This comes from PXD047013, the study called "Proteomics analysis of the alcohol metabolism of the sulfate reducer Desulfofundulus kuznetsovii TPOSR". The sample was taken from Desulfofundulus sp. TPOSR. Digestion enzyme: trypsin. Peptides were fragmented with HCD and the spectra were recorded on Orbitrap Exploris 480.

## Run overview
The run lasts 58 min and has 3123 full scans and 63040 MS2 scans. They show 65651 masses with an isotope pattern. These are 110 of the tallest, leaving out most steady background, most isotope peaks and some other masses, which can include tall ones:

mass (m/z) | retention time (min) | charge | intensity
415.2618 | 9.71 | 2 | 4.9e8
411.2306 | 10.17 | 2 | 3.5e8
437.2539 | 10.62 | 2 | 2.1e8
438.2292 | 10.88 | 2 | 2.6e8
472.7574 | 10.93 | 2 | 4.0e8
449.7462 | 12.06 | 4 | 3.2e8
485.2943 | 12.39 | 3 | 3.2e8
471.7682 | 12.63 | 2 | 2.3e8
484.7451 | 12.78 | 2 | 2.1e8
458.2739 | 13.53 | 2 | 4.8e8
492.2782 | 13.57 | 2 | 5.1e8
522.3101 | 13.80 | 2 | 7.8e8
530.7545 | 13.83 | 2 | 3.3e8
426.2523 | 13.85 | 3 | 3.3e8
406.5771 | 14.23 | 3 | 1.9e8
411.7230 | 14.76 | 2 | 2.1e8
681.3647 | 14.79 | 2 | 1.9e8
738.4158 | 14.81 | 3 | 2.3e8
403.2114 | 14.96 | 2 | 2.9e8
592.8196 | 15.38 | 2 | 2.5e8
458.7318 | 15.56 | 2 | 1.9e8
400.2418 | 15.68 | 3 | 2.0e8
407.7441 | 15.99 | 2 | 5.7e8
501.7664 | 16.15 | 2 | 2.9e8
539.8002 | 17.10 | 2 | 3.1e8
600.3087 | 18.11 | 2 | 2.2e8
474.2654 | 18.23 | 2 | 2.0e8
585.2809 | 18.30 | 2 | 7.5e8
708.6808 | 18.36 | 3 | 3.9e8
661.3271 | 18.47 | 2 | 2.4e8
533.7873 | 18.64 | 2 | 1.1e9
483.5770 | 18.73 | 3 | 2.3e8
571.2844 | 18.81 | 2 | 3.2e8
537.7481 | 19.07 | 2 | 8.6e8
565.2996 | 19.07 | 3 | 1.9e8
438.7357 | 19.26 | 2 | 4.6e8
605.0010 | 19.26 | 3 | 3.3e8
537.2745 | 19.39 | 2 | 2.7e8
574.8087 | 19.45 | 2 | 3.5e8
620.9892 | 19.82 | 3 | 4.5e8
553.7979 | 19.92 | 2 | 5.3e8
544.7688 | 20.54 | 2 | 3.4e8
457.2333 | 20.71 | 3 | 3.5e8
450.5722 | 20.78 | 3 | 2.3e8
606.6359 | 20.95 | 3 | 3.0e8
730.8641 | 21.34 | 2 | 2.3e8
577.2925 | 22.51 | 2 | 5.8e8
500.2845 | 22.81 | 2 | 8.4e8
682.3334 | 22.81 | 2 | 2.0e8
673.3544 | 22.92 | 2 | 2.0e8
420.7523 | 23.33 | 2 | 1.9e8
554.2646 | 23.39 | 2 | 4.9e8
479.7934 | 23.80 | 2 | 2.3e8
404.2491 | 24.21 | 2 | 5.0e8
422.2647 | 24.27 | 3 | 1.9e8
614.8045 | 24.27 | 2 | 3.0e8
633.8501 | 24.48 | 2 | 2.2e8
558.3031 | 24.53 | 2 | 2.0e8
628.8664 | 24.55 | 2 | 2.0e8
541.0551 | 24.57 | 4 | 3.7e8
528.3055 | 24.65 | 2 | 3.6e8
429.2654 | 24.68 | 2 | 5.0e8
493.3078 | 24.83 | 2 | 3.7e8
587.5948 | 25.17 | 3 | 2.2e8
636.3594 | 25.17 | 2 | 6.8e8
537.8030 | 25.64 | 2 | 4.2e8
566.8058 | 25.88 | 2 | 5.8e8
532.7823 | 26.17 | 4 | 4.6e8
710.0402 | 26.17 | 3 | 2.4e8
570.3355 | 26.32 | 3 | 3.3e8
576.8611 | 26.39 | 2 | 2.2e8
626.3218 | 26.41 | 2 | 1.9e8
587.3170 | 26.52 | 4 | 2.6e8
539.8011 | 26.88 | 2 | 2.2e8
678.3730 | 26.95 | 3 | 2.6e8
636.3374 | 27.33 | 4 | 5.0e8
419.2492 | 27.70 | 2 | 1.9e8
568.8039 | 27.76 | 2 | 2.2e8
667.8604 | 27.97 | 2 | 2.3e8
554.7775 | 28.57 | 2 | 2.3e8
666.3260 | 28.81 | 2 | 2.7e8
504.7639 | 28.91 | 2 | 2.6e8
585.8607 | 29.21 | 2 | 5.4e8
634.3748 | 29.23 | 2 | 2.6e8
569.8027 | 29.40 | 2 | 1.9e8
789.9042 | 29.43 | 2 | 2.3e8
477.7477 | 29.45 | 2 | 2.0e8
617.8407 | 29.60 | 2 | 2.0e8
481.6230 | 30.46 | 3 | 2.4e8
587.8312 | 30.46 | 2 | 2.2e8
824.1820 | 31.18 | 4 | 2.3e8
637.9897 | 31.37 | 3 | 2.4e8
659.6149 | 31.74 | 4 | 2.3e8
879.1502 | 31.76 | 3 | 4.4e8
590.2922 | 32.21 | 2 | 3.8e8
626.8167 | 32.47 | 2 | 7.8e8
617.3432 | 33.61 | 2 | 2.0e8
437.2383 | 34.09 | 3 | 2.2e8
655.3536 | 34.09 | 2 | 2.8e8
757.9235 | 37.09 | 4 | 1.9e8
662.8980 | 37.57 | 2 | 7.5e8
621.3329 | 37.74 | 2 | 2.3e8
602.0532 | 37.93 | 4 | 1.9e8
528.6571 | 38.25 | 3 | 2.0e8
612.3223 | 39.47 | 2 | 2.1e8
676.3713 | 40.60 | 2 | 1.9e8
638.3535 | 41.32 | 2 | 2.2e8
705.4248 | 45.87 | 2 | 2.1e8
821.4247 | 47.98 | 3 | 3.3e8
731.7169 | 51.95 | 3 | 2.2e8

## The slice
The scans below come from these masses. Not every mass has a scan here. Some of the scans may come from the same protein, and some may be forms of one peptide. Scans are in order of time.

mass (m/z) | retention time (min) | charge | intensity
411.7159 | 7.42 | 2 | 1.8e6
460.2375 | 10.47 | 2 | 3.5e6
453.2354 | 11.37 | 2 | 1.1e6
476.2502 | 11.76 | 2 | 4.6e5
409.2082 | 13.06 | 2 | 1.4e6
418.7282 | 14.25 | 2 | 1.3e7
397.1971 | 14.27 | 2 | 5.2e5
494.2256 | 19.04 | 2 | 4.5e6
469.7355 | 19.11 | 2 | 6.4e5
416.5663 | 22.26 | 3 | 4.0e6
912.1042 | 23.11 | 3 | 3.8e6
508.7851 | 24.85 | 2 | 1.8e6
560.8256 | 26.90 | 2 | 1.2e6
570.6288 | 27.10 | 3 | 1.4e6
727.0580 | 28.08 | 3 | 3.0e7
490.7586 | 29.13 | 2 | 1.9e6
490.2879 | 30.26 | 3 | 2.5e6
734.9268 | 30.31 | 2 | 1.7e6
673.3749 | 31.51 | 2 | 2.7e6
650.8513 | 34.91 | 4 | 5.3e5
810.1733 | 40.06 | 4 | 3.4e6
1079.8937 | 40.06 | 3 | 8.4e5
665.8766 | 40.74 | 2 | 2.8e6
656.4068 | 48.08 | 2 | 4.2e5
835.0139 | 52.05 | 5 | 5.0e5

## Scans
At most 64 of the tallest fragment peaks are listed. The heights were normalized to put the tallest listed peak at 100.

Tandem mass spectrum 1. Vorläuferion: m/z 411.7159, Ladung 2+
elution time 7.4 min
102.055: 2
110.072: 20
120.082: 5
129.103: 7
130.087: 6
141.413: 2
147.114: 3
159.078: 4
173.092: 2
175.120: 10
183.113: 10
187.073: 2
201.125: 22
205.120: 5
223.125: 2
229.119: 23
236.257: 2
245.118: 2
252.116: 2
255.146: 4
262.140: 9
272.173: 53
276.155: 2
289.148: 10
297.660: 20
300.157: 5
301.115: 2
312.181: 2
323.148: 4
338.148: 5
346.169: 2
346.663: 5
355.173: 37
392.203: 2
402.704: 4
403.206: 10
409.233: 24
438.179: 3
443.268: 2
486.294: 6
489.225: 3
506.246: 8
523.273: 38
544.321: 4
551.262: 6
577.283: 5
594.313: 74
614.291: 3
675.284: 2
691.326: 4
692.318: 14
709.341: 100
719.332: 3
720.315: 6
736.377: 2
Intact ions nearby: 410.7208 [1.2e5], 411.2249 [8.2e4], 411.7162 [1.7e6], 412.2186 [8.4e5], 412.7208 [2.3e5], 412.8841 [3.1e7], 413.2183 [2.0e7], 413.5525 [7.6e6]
Putative IDs:
#1 LDANHPR [firm]
Protein: Uncharacterized 2Fe-2 and 4Fe-4S clusters-containing protein, contains DUF4445 domain (SAMN02745219_03404, A0A1M6MDG4, Desulfofundulus thermosubterraneus)
Explained peaks: {"110.072": "H immonium", "159.078": "int DA-CO", "175.120": "y1", "187.073": "int DA", "201.125": "a2", "229.119": "b2", "255.146": "y2-NH3", "262.140": "y4^2", "272.173": "y2", "289.148": "y5-NH3^2", "297.660": "y5^2", "300.157": "b3", "301.115": "int DAN", "323.148": "int ANH", "346.169": "y6-H2O^2", "346.663": "y6-NH3^2", "355.173": "y6^2", "392.203": "y3-NH3", "403.206": "prec-NH3^2", "409.233": "y3", "438.179": "int DANH", "506.246": "y4-NH3", "523.273": "y4", "551.262": "b5", "577.283": "y5-NH3", "594.313": "y5", "691.326": "y6-H2O", "692.318": "y6-NH3", "709.341": "y6"}

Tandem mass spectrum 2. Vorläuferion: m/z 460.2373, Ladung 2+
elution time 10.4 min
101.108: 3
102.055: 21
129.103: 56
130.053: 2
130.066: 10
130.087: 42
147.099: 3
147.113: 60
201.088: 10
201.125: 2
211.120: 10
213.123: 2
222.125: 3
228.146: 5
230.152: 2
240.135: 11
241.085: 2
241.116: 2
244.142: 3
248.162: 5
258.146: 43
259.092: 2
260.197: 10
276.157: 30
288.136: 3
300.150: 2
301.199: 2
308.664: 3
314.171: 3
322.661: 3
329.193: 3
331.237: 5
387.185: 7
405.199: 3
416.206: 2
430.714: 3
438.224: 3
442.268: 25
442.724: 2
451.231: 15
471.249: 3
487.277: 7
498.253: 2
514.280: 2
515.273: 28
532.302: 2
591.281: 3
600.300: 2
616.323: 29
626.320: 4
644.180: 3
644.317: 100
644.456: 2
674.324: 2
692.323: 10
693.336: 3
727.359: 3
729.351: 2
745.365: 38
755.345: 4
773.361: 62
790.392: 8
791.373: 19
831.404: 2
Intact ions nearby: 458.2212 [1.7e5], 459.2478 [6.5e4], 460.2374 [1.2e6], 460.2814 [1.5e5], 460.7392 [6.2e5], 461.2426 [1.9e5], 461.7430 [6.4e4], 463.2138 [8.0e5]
Putative IDs:
#1 ARTWEEK [firm]
Protein: Arginine biosynthesis bifunctional protein ArgJ (argJ, A0A1M6J1Z7, Desulfofundulus thermosubterraneus)
Explained peaks: {"101.108": "K immonium", "102.055": "E immonium", "129.103": "y1-H2O", "130.087": "y1-NH3", "147.113": "y1", "211.120": "b2-NH3", "228.146": "b2", "258.146": "y2-H2O", "259.092": "int EE", "276.157": "y2", "288.136": "int TW", "301.199": "a3", "322.661": "b5^2", "329.193": "b3", "387.185": "b6^2", "405.199": "y3", "416.206": "y6-NH3^2", "451.231": "prec-H2O^2", "487.277": "a4", "498.253": "b4-NH3", "515.273": "b4", "591.281": "y4", "616.323": "a5", "644.317": "b5", "674.324": "y5-H2O", "692.323": "y5", "745.365": "a6", "755.345": "b6-H2O", "773.361": "b6", "831.404": "y6-NH3"}

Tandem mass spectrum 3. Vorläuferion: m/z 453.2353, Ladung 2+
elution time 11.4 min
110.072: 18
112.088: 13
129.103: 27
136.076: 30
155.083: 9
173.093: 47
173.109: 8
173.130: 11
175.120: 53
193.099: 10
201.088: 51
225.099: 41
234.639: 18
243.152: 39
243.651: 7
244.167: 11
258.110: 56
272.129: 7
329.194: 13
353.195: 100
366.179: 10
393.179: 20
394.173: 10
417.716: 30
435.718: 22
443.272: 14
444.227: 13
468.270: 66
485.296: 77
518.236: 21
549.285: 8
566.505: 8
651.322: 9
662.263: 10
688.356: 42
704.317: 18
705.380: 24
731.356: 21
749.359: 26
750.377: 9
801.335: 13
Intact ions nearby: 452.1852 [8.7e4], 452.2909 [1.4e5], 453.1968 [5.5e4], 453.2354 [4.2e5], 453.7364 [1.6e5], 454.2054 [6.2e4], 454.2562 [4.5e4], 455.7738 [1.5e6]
Putative IDs: none found

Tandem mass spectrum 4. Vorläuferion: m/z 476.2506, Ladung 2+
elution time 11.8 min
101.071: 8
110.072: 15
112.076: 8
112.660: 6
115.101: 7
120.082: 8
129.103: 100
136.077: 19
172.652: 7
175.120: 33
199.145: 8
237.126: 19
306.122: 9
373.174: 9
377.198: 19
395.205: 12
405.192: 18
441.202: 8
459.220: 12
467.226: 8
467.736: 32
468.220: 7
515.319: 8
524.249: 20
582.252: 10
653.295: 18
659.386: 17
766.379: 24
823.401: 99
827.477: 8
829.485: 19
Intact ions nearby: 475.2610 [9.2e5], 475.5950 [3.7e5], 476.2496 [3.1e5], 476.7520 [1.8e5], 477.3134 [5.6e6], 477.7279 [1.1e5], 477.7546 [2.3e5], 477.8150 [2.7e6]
Putative IDs:
#1 KGLEEGYR [firm]
Protein: Uncharacterized 2Fe-2 and 4Fe-4S clusters-containing protein, contains DUF4445 domain (SAMN02745219_03404, A0A1M6MDG4, Desulfofundulus thermosubterraneus)
Explained peaks: {"136.077": "Y immonium", "175.120": "y1", "377.198": "y3-H2O", "395.205": "y3", "467.736": "prec-NH3^2", "524.249": "y4", "653.295": "y5", "766.379": "y6", "823.401": "y7"}

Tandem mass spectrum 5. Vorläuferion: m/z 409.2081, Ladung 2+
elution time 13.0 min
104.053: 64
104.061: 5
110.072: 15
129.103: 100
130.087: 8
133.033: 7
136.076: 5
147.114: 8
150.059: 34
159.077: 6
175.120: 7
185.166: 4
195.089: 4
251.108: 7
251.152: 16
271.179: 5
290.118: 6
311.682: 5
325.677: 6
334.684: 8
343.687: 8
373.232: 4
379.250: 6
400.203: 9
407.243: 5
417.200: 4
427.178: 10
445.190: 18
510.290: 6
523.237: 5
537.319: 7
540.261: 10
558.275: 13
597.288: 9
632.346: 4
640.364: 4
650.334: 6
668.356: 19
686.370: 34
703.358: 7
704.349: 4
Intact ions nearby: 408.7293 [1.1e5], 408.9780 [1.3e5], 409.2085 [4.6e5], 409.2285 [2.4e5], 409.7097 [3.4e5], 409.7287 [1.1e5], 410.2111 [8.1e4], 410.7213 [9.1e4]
Putative IDs:
#1 MKLHGTM [firm]
Protein: a variant or close relative of Diaminopimelate decarboxylase (lysA, A0A1M6HEM3, Desulfofundulus thermosubterraneus)
Explained peaks: {"104.053": "M immonium", "110.072": "H immonium", "150.059": "y1", "159.077": "int GT", "195.089": "int HG", "251.108": "y2", "251.152": "int LH", "290.118": "y3-H2O", "325.677": "b6-H2O^2", "334.684": "b6^2", "343.687": "y6^2", "373.232": "b3", "379.250": "int KLH", "400.203": "prec-H2O^2", "427.178": "y4-H2O", "445.190": "y4", "510.290": "b4", "540.261": "y5-H2O", "558.275": "y5", "640.364": "a6", "668.356": "b6", "686.370": "y6"}

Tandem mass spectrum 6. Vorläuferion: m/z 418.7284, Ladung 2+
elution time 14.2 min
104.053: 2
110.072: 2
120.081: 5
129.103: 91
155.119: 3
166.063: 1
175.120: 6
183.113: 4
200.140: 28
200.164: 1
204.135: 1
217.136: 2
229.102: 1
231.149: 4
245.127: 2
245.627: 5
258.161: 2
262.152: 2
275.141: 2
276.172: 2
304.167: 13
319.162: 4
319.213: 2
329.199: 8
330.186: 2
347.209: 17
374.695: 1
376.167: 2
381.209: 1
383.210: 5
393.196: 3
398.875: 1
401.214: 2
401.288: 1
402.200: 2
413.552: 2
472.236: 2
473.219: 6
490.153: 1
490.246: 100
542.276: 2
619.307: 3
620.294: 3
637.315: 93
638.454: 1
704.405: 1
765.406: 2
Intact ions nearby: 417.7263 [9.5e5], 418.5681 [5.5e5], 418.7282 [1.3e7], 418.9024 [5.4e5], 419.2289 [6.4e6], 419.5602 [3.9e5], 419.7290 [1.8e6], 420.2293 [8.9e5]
Putative IDs:
#1 AKFPMSR [firm]
Protein: Diaminopimelate decarboxylase (lysA, A0A1M6HEM3, Desulfofundulus thermosubterraneus)
Explained peaks: {"104.053": "M immonium", "120.081": "F immonium", "175.120": "y1", "183.113": "b2-NH3", "200.140": "b2", "229.102": "int PM", "245.127": "y2-NH3", "245.627": "y4^2", "262.152": "y2", "276.172": "int KF", "319.162": "y5^2", "319.213": "a3", "329.199": "b3-H2O", "330.186": "b3-NH3", "347.209": "b3", "374.695": "y6-NH3^2", "376.167": "y3-NH3", "383.210": "y6^2", "393.196": "y3", "472.236": "y4-H2O", "473.219": "y4-NH3", "490.246": "y4", "619.307": "y5-H2O", "620.294": "y5-NH3", "637.315": "y5", "765.406": "y6"}

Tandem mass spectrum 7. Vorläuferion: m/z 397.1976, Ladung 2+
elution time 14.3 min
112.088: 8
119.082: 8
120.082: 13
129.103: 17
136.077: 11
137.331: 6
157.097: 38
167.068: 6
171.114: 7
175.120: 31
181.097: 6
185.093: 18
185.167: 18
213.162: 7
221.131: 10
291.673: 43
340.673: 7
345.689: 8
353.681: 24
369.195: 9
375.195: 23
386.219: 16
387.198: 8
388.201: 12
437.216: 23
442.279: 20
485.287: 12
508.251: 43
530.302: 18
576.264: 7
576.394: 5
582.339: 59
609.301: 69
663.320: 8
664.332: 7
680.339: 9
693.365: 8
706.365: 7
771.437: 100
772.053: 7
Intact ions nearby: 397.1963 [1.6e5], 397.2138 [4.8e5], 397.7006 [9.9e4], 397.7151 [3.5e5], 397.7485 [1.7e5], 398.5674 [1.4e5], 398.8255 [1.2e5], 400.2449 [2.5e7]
Putative IDs:
#1 SPTAFDR [firm]
Protein: ATP-dependent 6-phosphofructokinase (pfkA, A0A1M6DFJ2, Desulfofundulus thermosubterraneus)
Explained peaks: {"112.088": "R-NH3 immonium", "120.082": "F immonium", "157.097": "a2", "175.120": "y1", "185.093": "b2", "353.681": "y6^2", "437.216": "y3", "508.251": "y4", "609.301": "y5"}

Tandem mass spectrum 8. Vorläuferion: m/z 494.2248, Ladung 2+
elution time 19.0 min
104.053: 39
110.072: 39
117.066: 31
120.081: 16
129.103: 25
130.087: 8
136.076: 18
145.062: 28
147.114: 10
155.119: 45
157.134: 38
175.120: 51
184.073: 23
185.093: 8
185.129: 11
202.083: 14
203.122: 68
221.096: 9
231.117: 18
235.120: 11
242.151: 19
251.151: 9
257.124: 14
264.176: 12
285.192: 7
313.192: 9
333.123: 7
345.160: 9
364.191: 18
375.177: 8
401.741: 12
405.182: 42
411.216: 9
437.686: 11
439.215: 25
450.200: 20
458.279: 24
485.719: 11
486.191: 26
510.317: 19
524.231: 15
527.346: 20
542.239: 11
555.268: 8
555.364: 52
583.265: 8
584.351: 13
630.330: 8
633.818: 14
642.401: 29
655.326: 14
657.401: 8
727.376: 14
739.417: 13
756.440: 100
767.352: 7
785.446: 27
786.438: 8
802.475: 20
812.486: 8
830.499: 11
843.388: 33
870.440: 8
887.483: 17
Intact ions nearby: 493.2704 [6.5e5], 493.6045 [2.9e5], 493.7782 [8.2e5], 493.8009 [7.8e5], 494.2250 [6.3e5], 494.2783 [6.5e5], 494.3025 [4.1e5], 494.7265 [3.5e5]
Putative IDs:
#1 GSGMIHPSMA [firm]
Protein: Arginine biosynthesis bifunctional protein ArgJ (argJ, A0A1M6J1Z7, Desulfofundulus thermosubterraneus)
Explained peaks: {"104.053": "M immonium", "110.072": "H immonium", "117.066": "a2", "145.062": "b2", "184.073": "b3-H2O", "202.083": "b3", "221.096": "y2", "333.123": "b4", "375.177": "b8-H2O^2", "405.182": "y4", "439.215": "int GMIH", "485.719": "prec-NH3^2", "524.231": "y5-H2O", "542.239": "y5", "583.265": "b6", "655.326": "y6", "767.352": "b8", "843.388": "y8"}

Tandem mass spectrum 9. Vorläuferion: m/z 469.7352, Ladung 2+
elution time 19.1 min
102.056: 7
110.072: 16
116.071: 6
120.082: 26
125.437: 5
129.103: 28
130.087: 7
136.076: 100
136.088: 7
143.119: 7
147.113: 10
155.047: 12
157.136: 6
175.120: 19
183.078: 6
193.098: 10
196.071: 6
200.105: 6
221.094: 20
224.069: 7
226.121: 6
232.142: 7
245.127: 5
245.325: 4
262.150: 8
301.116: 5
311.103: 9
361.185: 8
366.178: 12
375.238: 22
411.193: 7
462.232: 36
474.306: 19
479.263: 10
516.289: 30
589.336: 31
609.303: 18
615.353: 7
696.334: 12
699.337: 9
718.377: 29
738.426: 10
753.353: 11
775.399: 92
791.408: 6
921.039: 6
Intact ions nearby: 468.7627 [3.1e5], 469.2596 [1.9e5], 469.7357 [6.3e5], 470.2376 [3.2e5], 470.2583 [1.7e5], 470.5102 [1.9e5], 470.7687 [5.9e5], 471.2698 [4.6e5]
Putative IDs:
#1 YGEDVISR [good]
Protein: Uncharacterized 2Fe-2 and 4Fe-4S clusters-containing protein, contains DUF4445 domain (SAMN02745219_03404, A0A1M6MDG4, Desulfofundulus thermosubterraneus)
Explained peaks: {"102.056": "E immonium", "136.076": "Y immonium", "175.120": "y1", "193.098": "a2", "221.094": "b2", "245.127": "y2-NH3", "262.150": "y2", "375.238": "y3", "474.306": "y4", "589.336": "y5", "718.377": "y6", "775.399": "y7"}

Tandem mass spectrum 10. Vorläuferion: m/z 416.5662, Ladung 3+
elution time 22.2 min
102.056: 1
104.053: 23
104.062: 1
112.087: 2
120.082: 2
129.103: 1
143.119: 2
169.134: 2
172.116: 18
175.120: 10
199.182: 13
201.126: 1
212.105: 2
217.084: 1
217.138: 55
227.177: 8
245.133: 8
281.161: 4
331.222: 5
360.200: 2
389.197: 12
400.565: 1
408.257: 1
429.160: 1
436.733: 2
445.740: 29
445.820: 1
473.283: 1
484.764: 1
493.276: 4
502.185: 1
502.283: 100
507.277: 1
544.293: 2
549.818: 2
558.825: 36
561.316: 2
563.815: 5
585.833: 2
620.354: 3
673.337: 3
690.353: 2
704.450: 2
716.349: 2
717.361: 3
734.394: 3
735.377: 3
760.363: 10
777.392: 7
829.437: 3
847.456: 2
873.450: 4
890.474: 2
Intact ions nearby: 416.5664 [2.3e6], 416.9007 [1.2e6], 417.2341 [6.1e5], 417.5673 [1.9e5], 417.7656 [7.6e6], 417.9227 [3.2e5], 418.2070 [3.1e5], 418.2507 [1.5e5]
Putative IDs:
#1 MILLSETERR [firm]
Protein: Uncharacterized 2Fe-2 and 4Fe-4S clusters-containing protein, contains DUF4445 domain (SAMN02745219_03404, A0A1M6MDG4, Desulfofundulus thermosubterraneus)
Explained peaks: {"102.056": "E immonium", "104.053": "M immonium", "112.087": "R-NH3 immonium", "175.120": "y1", "199.182": "int IL-CO", "201.126": "int LS", "217.084": "int SE", "217.138": "a2", "227.177": "int IL", "245.133": "b2", "281.161": "y4^2", "331.222": "y2", "389.197": "y6^2", "436.733": "y7-H2O^2", "445.740": "y7^2", "493.276": "y8-H2O^2", "502.283": "y8^2", "549.818": "y9-H2O^2", "558.825": "y9^2", "561.316": "y4", "690.353": "y5", "760.363": "y6-NH3", "777.392": "y6", "873.450": "y7-NH3", "890.474": "y7"}

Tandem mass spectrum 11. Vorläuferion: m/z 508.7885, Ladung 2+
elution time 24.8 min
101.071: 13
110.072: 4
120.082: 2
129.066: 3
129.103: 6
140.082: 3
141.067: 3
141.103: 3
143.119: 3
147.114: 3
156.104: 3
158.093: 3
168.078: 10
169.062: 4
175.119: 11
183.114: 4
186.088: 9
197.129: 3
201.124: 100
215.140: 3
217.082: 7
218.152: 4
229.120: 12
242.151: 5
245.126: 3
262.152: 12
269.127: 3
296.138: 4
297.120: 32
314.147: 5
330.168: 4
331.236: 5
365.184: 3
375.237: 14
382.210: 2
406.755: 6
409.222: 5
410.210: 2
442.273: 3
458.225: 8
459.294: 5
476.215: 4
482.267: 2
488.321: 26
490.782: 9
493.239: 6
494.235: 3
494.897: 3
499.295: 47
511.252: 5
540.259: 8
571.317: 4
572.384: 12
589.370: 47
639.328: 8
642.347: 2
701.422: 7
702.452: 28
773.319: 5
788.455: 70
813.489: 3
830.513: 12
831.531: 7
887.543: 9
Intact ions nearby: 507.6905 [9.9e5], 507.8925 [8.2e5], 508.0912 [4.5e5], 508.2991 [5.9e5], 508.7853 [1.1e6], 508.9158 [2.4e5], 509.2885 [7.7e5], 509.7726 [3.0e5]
Putative IDs:
#1 DISEIQLAK [firm]
Protein: Uncharacterized 2Fe-2 and 4Fe-4S clusters-containing protein, contains DUF4445 domain (SAMN02745219_03404, A0A1M6MDG4, Desulfofundulus thermosubterraneus)
Explained peaks: {"101.071": "Q immonium", "129.103": "y1-H2O", "147.114": "y1", "201.124": "a2", "218.152": "y2", "229.120": "b2", "330.168": "int ISE", "331.236": "y3", "442.273": "y4-NH3", "458.225": "int SEIQ", "459.294": "y4", "572.384": "y5", "701.422": "y6", "788.455": "y7"}

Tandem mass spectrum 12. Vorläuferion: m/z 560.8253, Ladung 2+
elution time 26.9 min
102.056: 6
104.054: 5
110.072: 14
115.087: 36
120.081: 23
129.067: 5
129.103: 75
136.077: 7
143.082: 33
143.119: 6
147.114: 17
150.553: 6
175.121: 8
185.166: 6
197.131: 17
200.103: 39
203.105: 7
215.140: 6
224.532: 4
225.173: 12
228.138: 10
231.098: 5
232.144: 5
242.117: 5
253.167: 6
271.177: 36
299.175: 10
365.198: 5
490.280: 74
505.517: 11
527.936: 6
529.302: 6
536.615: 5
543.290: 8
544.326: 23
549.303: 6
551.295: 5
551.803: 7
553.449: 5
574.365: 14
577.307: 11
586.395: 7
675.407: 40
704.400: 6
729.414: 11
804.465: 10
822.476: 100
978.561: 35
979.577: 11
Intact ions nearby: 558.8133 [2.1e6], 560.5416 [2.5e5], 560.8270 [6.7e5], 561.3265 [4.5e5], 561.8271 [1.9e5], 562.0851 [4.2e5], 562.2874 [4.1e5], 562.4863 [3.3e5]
Putative IDs:
#1 AAGVFTTNLVK [firm]
Protein: Arginine biosynthesis bifunctional protein ArgJ (argJ, A0A1M6J1Z7, Desulfofundulus thermosubterraneus)
Explained peaks: {"115.087": "a2", "120.081": "F immonium", "129.067": "int AG", "129.103": "y1-H2O", "143.082": "b2", "147.114": "y1", "200.103": "b3", "203.105": "int TT", "271.177": "a4", "299.175": "b4", "574.365": "y5", "675.407": "y6", "804.465": "y7-H2O", "822.476": "y7", "978.561": "y9"}

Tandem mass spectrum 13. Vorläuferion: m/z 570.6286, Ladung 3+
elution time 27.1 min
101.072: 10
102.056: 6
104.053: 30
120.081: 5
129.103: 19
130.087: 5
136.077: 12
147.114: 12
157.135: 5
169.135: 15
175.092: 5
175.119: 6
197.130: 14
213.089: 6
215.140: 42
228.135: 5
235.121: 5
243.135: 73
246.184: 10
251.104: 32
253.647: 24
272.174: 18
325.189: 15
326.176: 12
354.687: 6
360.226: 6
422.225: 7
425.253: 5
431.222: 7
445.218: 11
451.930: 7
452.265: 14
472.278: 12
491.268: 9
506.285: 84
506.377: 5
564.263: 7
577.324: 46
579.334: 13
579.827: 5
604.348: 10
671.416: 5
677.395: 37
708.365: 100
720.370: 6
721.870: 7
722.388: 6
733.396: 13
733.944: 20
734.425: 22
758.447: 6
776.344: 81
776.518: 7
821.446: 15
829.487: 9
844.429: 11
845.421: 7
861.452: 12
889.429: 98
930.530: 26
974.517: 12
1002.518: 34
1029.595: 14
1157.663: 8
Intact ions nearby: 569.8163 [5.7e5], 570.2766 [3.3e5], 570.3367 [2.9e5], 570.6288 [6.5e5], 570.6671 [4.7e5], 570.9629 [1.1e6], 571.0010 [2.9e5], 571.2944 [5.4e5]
Putative IDs:
#1 FREMPDLIMAPHPR [firm]
Protein: Capsule polysaccharide biosynthesis protein (SAMN02745219_01865, A0A1M6GZQ5, Desulfofundulus thermosubterraneus)
Explained peaks: {"102.056": "E immonium", "104.053": "M immonium", "120.081": "F immonium", "175.119": "y1", "213.089": "int PD", "235.121": "int PH", "253.647": "y4^2", "272.174": "y2", "354.687": "y6^2", "445.218": "b7^2", "506.285": "y4", "564.263": "b4", "577.324": "y5", "708.365": "y6", "776.344": "b6", "821.446": "y7", "889.429": "b7", "974.517": "a8", "1002.518": "b8"}

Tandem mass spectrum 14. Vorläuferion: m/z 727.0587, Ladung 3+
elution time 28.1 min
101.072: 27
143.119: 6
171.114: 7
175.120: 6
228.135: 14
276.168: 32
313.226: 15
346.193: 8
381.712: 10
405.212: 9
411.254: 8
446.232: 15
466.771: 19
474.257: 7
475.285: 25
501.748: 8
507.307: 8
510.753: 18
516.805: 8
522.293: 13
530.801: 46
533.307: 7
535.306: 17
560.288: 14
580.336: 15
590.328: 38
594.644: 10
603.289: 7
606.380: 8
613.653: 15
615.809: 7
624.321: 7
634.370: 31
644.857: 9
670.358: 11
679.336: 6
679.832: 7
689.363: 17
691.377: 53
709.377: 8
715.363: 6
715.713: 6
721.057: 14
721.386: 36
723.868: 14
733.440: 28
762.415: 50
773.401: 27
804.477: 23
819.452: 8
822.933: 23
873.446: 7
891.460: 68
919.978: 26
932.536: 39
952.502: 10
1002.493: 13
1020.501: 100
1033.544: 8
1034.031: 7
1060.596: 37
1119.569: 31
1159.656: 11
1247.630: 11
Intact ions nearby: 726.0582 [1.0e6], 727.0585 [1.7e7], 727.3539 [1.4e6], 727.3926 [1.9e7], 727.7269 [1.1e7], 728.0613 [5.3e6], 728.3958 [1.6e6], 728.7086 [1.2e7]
Putative IDs:
#1 LGGIGHVVAQQVEEATGKETR [firm]
Protein: ATP-dependent 6-phosphofructokinase (pfkA, A0A1M6DFJ2, Desulfofundulus thermosubterraneus)
Explained peaks: {"101.072": "Q immonium", "143.119": "a2", "171.114": "b2", "175.120": "y1", "228.135": "b3", "276.168": "y2", "346.193": "y6^2", "381.712": "y7^2", "405.212": "y3", "446.232": "y8^2", "466.771": "b10^2", "501.748": "y9-H2O^2", "507.307": "a6", "510.753": "y9^2", "522.293": "b11-NH3^2", "530.801": "b11^2", "533.307": "y4", "535.306": "b6", "560.288": "y10^2", "580.336": "b12^2", "590.328": "y5", "615.809": "y11-NH3^2", "624.321": "y11^2", "634.370": "b7", "644.857": "b13^2", "670.358": "y19^3", "679.336": "y12-H2O^2", "679.832": "y12-NH3^2", "689.363": "y20^3", "691.377": "y6", "709.377": "b14^2", "721.057": "prec-H2O^3", "721.386": "prec-NH3^3", "723.868": "y13^2", "733.440": "b8", "762.415": "y7", "773.401": "y14^2", "804.477": "b9", "822.933": "y15^2", "873.446": "y8-H2O", "891.460": "y8", "919.978": "y17^2", "932.536": "b10", "952.502": "b19^2", "1002.493": "y9-H2O", "1020.501": "y9", "1033.544": "y20^2", "1060.596": "b11", "1119.569": "y10", "1159.656": "b12", "1247.630": "y11"}

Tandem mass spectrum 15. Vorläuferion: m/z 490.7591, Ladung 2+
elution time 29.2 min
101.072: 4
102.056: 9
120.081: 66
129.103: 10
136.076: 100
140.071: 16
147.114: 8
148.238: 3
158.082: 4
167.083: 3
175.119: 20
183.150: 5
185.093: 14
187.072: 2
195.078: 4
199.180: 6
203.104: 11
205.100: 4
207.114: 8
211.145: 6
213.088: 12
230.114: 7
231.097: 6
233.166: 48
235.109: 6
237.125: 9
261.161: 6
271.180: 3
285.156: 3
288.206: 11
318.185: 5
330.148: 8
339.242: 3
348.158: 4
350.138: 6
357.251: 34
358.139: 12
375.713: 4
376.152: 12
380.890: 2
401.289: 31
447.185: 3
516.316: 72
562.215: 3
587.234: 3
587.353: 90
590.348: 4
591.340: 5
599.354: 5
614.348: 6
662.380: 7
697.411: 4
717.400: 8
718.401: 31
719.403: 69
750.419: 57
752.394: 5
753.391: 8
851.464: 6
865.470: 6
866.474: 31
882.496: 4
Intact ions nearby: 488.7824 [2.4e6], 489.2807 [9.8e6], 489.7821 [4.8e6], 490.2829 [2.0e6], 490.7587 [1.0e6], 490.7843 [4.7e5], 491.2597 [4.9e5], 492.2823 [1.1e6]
Putative IDs:
#1 ETYADLLR [firm]
Protein: Diaminopimelate decarboxylase (lysA, A0A1M6HEM3, Desulfofundulus thermosubterraneus)
Explained peaks: {"102.056": "a1", "136.076": "Y immonium", "175.119": "y1", "187.072": "int AD", "203.104": "a2", "207.114": "int YA-CO", "213.088": "b2-H2O", "231.097": "b2", "235.109": "int YA", "271.180": "y2-NH3", "288.206": "y2", "350.138": "int YAD", "375.713": "y6^2", "376.152": "b3-H2O", "401.289": "y3", "447.185": "b4-H2O", "516.316": "y4", "562.215": "b5-H2O", "587.353": "y5", "750.419": "y6", "851.464": "y7"}

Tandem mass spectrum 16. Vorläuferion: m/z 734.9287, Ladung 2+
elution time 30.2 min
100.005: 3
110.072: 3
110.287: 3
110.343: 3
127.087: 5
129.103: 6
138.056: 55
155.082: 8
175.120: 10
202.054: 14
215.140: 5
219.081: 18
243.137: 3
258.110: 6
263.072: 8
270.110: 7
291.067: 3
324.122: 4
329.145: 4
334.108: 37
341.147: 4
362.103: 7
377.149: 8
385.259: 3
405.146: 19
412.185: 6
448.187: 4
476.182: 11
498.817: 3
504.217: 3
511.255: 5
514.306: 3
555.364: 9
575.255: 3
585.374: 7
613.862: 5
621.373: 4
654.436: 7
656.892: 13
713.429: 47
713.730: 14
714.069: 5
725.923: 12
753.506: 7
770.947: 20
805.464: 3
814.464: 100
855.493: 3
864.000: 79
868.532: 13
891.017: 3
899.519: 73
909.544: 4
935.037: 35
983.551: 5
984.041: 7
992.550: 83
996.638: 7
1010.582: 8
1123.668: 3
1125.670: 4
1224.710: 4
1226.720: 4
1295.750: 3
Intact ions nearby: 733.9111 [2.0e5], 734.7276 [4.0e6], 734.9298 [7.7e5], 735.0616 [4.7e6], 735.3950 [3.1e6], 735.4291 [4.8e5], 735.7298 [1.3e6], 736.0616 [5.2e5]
Putative IDs:
#1 ELTEKDVVGILPR [good]
Protein: ATP-dependent 6-phosphofructokinase (pfkA, A0A1M6DFJ2, Desulfofundulus thermosubterraneus)
Explained peaks: {"175.120": "y1", "215.140": "a2", "243.137": "b2", "385.259": "y3", "498.817": "y9^2", "555.364": "y5", "613.862": "y11^2", "654.436": "y6", "725.923": "prec-H2O^2", "753.506": "y7", "868.532": "y8", "996.638": "y9", "1125.670": "y10", "1226.720": "y11"}
Probable second peptide in the scan: AM[+15.9949]DAAVSDLATITGQRPVITR (3+, m/z 734.73): b2 219.081, b3 334.108, b4 405.146, b5 476.182, b6 575.255, y5 585.374

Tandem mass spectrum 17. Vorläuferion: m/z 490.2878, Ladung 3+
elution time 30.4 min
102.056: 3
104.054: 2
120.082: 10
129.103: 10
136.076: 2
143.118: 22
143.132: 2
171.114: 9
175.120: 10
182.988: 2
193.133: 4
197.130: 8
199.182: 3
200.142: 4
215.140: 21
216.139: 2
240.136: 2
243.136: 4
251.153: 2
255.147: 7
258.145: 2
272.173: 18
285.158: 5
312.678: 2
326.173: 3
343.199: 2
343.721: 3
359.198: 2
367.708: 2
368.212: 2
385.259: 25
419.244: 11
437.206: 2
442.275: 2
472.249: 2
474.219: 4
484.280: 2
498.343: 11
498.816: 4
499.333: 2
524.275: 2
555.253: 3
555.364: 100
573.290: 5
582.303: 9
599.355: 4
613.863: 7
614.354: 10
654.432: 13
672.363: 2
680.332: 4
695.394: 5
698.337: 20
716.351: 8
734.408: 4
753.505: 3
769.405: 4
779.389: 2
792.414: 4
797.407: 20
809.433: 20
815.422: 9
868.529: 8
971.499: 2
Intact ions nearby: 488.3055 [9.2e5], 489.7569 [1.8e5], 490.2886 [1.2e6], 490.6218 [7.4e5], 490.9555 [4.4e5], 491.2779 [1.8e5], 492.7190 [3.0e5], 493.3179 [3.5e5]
Same neutral mass as scan 16, at another charge and at about the same time. Shared peaks include that scan's y1, y3, y5, y6, y7, y8, y9^2 and y11^2.
Putative IDs:
#1 ELTEKDVVGILPR [firm]
Protein: ATP-dependent 6-phosphofructokinase (pfkA, A0A1M6DFJ2, Desulfofundulus thermosubterraneus)
Explained peaks: {"102.056": "a1", "143.118": "int GI-CO", "171.114": "int GI", "175.120": "y1", "193.133": "y3^2", "215.140": "a2", "240.136": "int EK-H2O", "243.136": "b2", "255.147": "y2-NH3", "258.145": "int EK", "272.173": "y2", "326.173": "b3-H2O", "343.199": "int KDV", "385.259": "y3", "474.219": "int TEKD", "484.280": "prec-H2O^3", "498.343": "y4", "498.816": "y9^2", "555.364": "y5", "613.863": "y11^2", "654.432": "y6", "698.337": "b6-H2O", "716.351": "b6", "753.505": "y7", "797.407": "b7-H2O", "815.422": "b7", "868.529": "y8"}

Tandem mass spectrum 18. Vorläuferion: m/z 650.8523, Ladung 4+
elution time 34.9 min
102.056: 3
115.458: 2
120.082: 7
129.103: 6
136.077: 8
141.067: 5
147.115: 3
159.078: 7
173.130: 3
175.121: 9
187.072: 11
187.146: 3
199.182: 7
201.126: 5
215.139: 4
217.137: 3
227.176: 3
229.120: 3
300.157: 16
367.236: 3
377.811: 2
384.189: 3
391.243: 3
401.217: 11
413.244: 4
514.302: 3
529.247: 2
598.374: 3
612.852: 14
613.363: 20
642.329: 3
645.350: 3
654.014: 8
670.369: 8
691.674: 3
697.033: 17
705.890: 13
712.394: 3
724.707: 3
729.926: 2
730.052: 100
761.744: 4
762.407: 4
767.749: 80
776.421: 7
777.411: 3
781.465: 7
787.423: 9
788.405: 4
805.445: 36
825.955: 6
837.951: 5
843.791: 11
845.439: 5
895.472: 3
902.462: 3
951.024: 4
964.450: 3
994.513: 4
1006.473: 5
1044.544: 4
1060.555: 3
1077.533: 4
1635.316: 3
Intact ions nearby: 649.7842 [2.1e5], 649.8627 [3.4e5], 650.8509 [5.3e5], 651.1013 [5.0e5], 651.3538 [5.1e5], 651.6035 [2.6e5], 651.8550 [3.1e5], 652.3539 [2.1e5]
Putative IDs:
#1 ADIIVERETYADLLRNDVIPER [firm]
Protein: Diaminopimelate decarboxylase (lysA, A0A1M6HEM3, Desulfofundulus thermosubterraneus)
Explained peaks: {"102.056": "E immonium", "136.077": "Y immonium", "159.078": "a2", "175.121": "y1", "187.072": "b2", "199.182": "int II-CO", "201.126": "int DI-CO", "227.176": "int II", "229.120": "int DI", "300.157": "b3", "384.189": "y3-NH3", "401.217": "y3", "413.244": "b4", "514.302": "y4", "612.852": "y10^2", "613.363": "y5", "654.014": "y16^3", "670.369": "y11^2", "697.033": "y17^3", "705.890": "y12^2", "730.052": "y18^3", "767.749": "y19^3", "787.423": "y13^2", "805.445": "y20^3", "837.951": "y14^2", "843.791": "y21^3", "902.462": "y15^2", "994.513": "b17^2"}

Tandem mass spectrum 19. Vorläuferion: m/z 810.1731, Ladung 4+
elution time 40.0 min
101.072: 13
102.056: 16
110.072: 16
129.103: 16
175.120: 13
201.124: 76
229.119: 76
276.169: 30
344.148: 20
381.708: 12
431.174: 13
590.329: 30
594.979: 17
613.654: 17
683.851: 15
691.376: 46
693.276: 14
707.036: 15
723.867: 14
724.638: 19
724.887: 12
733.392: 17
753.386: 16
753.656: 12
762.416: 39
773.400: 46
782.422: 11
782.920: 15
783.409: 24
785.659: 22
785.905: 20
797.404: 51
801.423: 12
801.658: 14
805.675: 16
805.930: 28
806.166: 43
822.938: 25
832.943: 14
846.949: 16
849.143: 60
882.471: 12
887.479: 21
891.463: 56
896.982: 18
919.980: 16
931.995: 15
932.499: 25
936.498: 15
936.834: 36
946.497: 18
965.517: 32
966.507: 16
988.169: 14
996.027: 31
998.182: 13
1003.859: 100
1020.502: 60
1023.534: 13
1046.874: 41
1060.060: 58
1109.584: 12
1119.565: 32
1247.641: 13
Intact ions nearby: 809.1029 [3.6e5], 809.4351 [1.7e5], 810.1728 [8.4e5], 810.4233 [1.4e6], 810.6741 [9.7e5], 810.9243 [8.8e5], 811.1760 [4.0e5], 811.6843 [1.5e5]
Against scan 14, the neutral mass is about 1058.51 Da heavier. Recurring here: scan 14's y8, y9, y10, y11, y13^2, y14^2, y15^2 and y17^2. Moved by the same mass, divided by the ion's charge: scan 14's b10^2 to 996.027 (b19^2 here), b11^2 to 1060.060 (b20^2 here), b12^2 to 1109.584 (b21^2 here).
Putative IDs:
#1 VEDSFDPIRLGGIGHVVAQQVEEATGKETR [firm]
Protein: ATP-dependent 6-phosphofructokinase (pfkA, A0A1M6DFJ2, Desulfofundulus thermosubterraneus)
Explained peaks: {"101.072": "Q immonium", "102.056": "E immonium", "110.072": "H immonium", "175.120": "y1", "201.124": "a2", "229.119": "b2", "276.169": "y2", "344.148": "b3", "381.708": "y7^2", "431.174": "b4", "590.329": "y5", "613.654": "y17^3", "691.376": "y6", "693.276": "b6", "707.036": "b20^3", "723.867": "y13^2", "762.416": "y7", "773.400": "y14^2", "797.404": "b15^2", "805.675": "prec-H2O^4", "805.930": "prec-NH3^4", "822.938": "y15^2", "846.949": "b16^2", "849.143": "y24^3", "882.471": "y16-H2O^2", "887.479": "y25^3", "891.463": "y8", "919.980": "y17^2", "931.995": "b18^2", "932.499": "b18^2 13C", "936.498": "y26^3", "936.834": "y26^3 13C", "965.517": "y27^3", "988.169": "b28^3", "996.027": "b19^2", "1003.859": "y28^3", "1020.502": "y9", "1046.874": "y29^3", "1060.060": "b20^2", "1109.584": "b21^2", "1119.565": "y10", "1247.641": "y11"}

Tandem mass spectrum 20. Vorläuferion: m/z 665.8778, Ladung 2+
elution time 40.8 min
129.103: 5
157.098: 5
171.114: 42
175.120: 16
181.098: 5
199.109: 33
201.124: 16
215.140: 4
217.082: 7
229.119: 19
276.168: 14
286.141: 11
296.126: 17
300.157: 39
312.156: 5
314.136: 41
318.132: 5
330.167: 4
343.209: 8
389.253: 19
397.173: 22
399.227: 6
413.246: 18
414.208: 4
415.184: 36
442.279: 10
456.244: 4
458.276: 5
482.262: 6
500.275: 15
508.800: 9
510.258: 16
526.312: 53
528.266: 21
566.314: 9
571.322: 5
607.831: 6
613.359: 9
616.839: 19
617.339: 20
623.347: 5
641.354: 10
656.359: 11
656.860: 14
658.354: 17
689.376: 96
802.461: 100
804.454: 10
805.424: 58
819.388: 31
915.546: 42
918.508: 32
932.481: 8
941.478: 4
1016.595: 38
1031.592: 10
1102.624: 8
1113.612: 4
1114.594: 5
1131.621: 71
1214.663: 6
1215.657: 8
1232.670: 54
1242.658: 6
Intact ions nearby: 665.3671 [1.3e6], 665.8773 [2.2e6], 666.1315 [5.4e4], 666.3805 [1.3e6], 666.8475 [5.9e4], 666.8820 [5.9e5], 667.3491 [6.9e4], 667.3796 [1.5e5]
Putative IDs:
#1 DIALIFSEVPAR [firm]
Protein: Arginine biosynthesis bifunctional protein ArgJ (argJ, A0A1M6J1Z7, Desulfofundulus thermosubterraneus)
Explained peaks: {"175.120": "y1", "201.124": "a2", "229.119": "b2", "300.157": "b3", "343.209": "y3", "413.246": "b4", "442.279": "y4", "571.322": "y5", "658.354": "y6", "805.424": "y7", "918.508": "y8", "1031.592": "y9", "1102.624": "y10"}

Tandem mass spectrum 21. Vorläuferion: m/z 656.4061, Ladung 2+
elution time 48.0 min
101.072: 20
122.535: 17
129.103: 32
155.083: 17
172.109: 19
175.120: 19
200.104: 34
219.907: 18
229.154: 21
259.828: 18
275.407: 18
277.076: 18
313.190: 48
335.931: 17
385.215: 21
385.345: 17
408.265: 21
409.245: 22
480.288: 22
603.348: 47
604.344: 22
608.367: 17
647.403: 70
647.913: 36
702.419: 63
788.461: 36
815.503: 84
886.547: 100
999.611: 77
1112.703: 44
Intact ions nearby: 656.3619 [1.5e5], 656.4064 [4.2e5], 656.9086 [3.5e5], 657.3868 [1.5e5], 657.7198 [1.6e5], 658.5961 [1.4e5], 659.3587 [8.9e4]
Putative IDs:
#1 QALLALVSVLER [firm]
Protein: Capsule polysaccharide biosynthesis protein (SAMN02745219_01865, A0A1M6GZQ5, Desulfofundulus thermosubterraneus)
Explained peaks: {"101.072": "a1", "172.109": "a2", "175.120": "y1", "200.104": "b2", "313.190": "b3", "408.265": "b4-H2O", "409.245": "b4-NH3", "480.288": "b5-NH3", "603.348": "y5", "647.403": "prec-H2O^2", "702.419": "y6", "815.503": "y7", "886.547": "y8", "999.611": "y9", "1112.703": "y10"}

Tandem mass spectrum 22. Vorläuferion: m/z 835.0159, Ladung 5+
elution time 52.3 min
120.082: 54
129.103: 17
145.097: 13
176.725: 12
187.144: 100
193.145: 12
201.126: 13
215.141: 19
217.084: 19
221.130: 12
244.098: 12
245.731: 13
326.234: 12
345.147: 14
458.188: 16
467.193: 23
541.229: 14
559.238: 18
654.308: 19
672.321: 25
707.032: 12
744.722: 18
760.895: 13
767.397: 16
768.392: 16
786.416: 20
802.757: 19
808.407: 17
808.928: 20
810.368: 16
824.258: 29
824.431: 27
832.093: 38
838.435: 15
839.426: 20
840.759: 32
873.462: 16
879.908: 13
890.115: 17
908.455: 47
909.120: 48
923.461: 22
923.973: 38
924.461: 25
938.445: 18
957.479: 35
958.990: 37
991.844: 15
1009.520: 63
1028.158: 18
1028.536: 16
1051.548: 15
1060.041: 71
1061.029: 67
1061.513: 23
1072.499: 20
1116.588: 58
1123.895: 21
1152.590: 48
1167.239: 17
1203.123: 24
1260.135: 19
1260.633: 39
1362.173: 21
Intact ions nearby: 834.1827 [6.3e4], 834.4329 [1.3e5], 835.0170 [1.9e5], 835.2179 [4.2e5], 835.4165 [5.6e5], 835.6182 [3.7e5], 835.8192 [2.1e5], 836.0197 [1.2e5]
Putative IDs:
#1 TIDNDLLATDQTFGFDTALTTATEALDKLHTTAESHHR [good]
Protein: ATP-dependent 6-phosphofructokinase (pfkA, A0A1M6DFJ2, Desulfofundulus thermosubterraneus)
Explained peaks: {"120.082": "F immonium", "187.144": "a2", "215.141": "b2", "217.084": "int TD", "458.188": "int IDND", "467.193": "int FGFD", "541.229": "b5-H2O", "559.238": "b5", "654.308": "b6-H2O", "672.321": "b6", "707.032": "y19^3", "744.722": "y20^3", "767.397": "b7-H2O", "768.392": "y21^3", "808.407": "y14^2", "838.435": "b8-H2O", "839.426": "b8-NH3", "908.455": "y25^3", "923.461": "y16^2", "938.445": "y8", "957.479": "b9", "958.990": "y17^2", "1009.520": "y18^2", "1060.041": "y19^2", "1072.499": "b10", "1116.588": "y20^2", "1167.239": "y32^3", "1260.135": "y23^2", "1260.633": "y23^2 13C", "1362.173": "y25^2"}

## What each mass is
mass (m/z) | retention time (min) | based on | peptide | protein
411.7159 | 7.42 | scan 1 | LDANHPR | Uncharacterized 2Fe-2 and 4Fe-4S clusters-containing protein, contains DUF4445 domain (A0A1M6MDG4)
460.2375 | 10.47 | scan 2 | ARTWEEK | argJ
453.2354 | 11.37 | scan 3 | unknown | -
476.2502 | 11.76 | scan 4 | KGLEEGYR | Uncharacterized 2Fe-2 and 4Fe-4S clusters-containing protein, contains DUF4445 domain (A0A1M6MDG4)
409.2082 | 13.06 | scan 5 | MKLHGTM | a variant or close relative of lysA
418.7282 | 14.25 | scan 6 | AKFPMSR | lysA
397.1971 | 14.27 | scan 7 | SPTAFDR | pfkA
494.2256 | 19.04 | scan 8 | GSGMIHPSMA | argJ
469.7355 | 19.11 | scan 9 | YGEDVISR | Uncharacterized 2Fe-2 and 4Fe-4S clusters-containing protein, contains DUF4445 domain (A0A1M6MDG4)
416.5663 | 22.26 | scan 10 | MILLSETERR | Uncharacterized 2Fe-2 and 4Fe-4S clusters-containing protein, contains DUF4445 domain (A0A1M6MDG4)
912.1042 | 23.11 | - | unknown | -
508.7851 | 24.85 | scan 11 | DISEIQLAK | Uncharacterized 2Fe-2 and 4Fe-4S clusters-containing protein, contains DUF4445 domain (A0A1M6MDG4)
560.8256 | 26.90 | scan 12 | AAGVFTTNLVK | argJ
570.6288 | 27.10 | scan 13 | FREMPDLIMAPHPR | Capsule polysaccharide biosynthesis protein (A0A1M6GZQ5)
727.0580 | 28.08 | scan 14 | LGGIGHVVAQQVEEATGKETR | pfkA
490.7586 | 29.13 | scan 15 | ETYADLLR | lysA
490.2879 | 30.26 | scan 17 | ELTEKDVVGILPR | pfkA
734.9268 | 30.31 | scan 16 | ELTEKDVVGILPR | pfkA
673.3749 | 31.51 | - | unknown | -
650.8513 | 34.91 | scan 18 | ADIIVERETYADLLRNDVIPER | lysA
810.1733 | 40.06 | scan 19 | VEDSFDPIRLGGIGHVVAQQVEEATGKETR | pfkA
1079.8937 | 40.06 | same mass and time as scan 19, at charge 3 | VEDSFDPIRLGGIGHVVAQQVEEATGKETR | pfkA
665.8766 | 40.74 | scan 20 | DIALIFSEVPAR | argJ
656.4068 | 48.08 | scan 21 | QALLALVSVLER | Capsule polysaccharide biosynthesis protein (A0A1M6GZQ5)
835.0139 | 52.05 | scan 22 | TIDNDLLATDQTFGFDTALTTATEALDKLHTTAESHHR | pfkA

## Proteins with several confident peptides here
- Scans 1, 4, 9, 10 and 11: 5 peptides of Uncharacterized 2Fe-2 and 4Fe-4S clusters-containing protein, contains DUF4445 domain (SAMN02745219_03404, A0A1M6MDG4, Desulfofundulus thermosubterraneus). These scans cover residues 73-80, 232-239, 457-463, 495-503 and 569-578 of its 610 residues.
- Scans 2, 8, 12 and 20: 4 peptides of Arginine biosynthesis bifunctional protein ArgJ (argJ, A0A1M6J1Z7, Desulfofundulus thermosubterraneus). These scans cover residues 2-8, 34-56 and 181-190 of its 404 residues.
- Scans 5, 6, 15 and 18: 4 peptides of Diaminopimelate decarboxylase (lysA, A0A1M6HEM3, Desulfofundulus thermosubterraneus) or of its close relatives.
- Scans 7, 14, 16, 17, 19 and 22: 5 peptides of ATP-dependent 6-phosphofructokinase (pfkA, A0A1M6DFJ2, Desulfofundulus thermosubterraneus). These scans cover residues 58-70, 143-180, 255-284 and 296-302 of its 366 residues.
- Scans 13 and 21: 2 peptides of Capsule polysaccharide biosynthesis protein (SAMN02745219_01865, A0A1M6GZQ5, Desulfofundulus thermosubterraneus). These scans cover residues 20-33 and 92-103 of its 228 residues.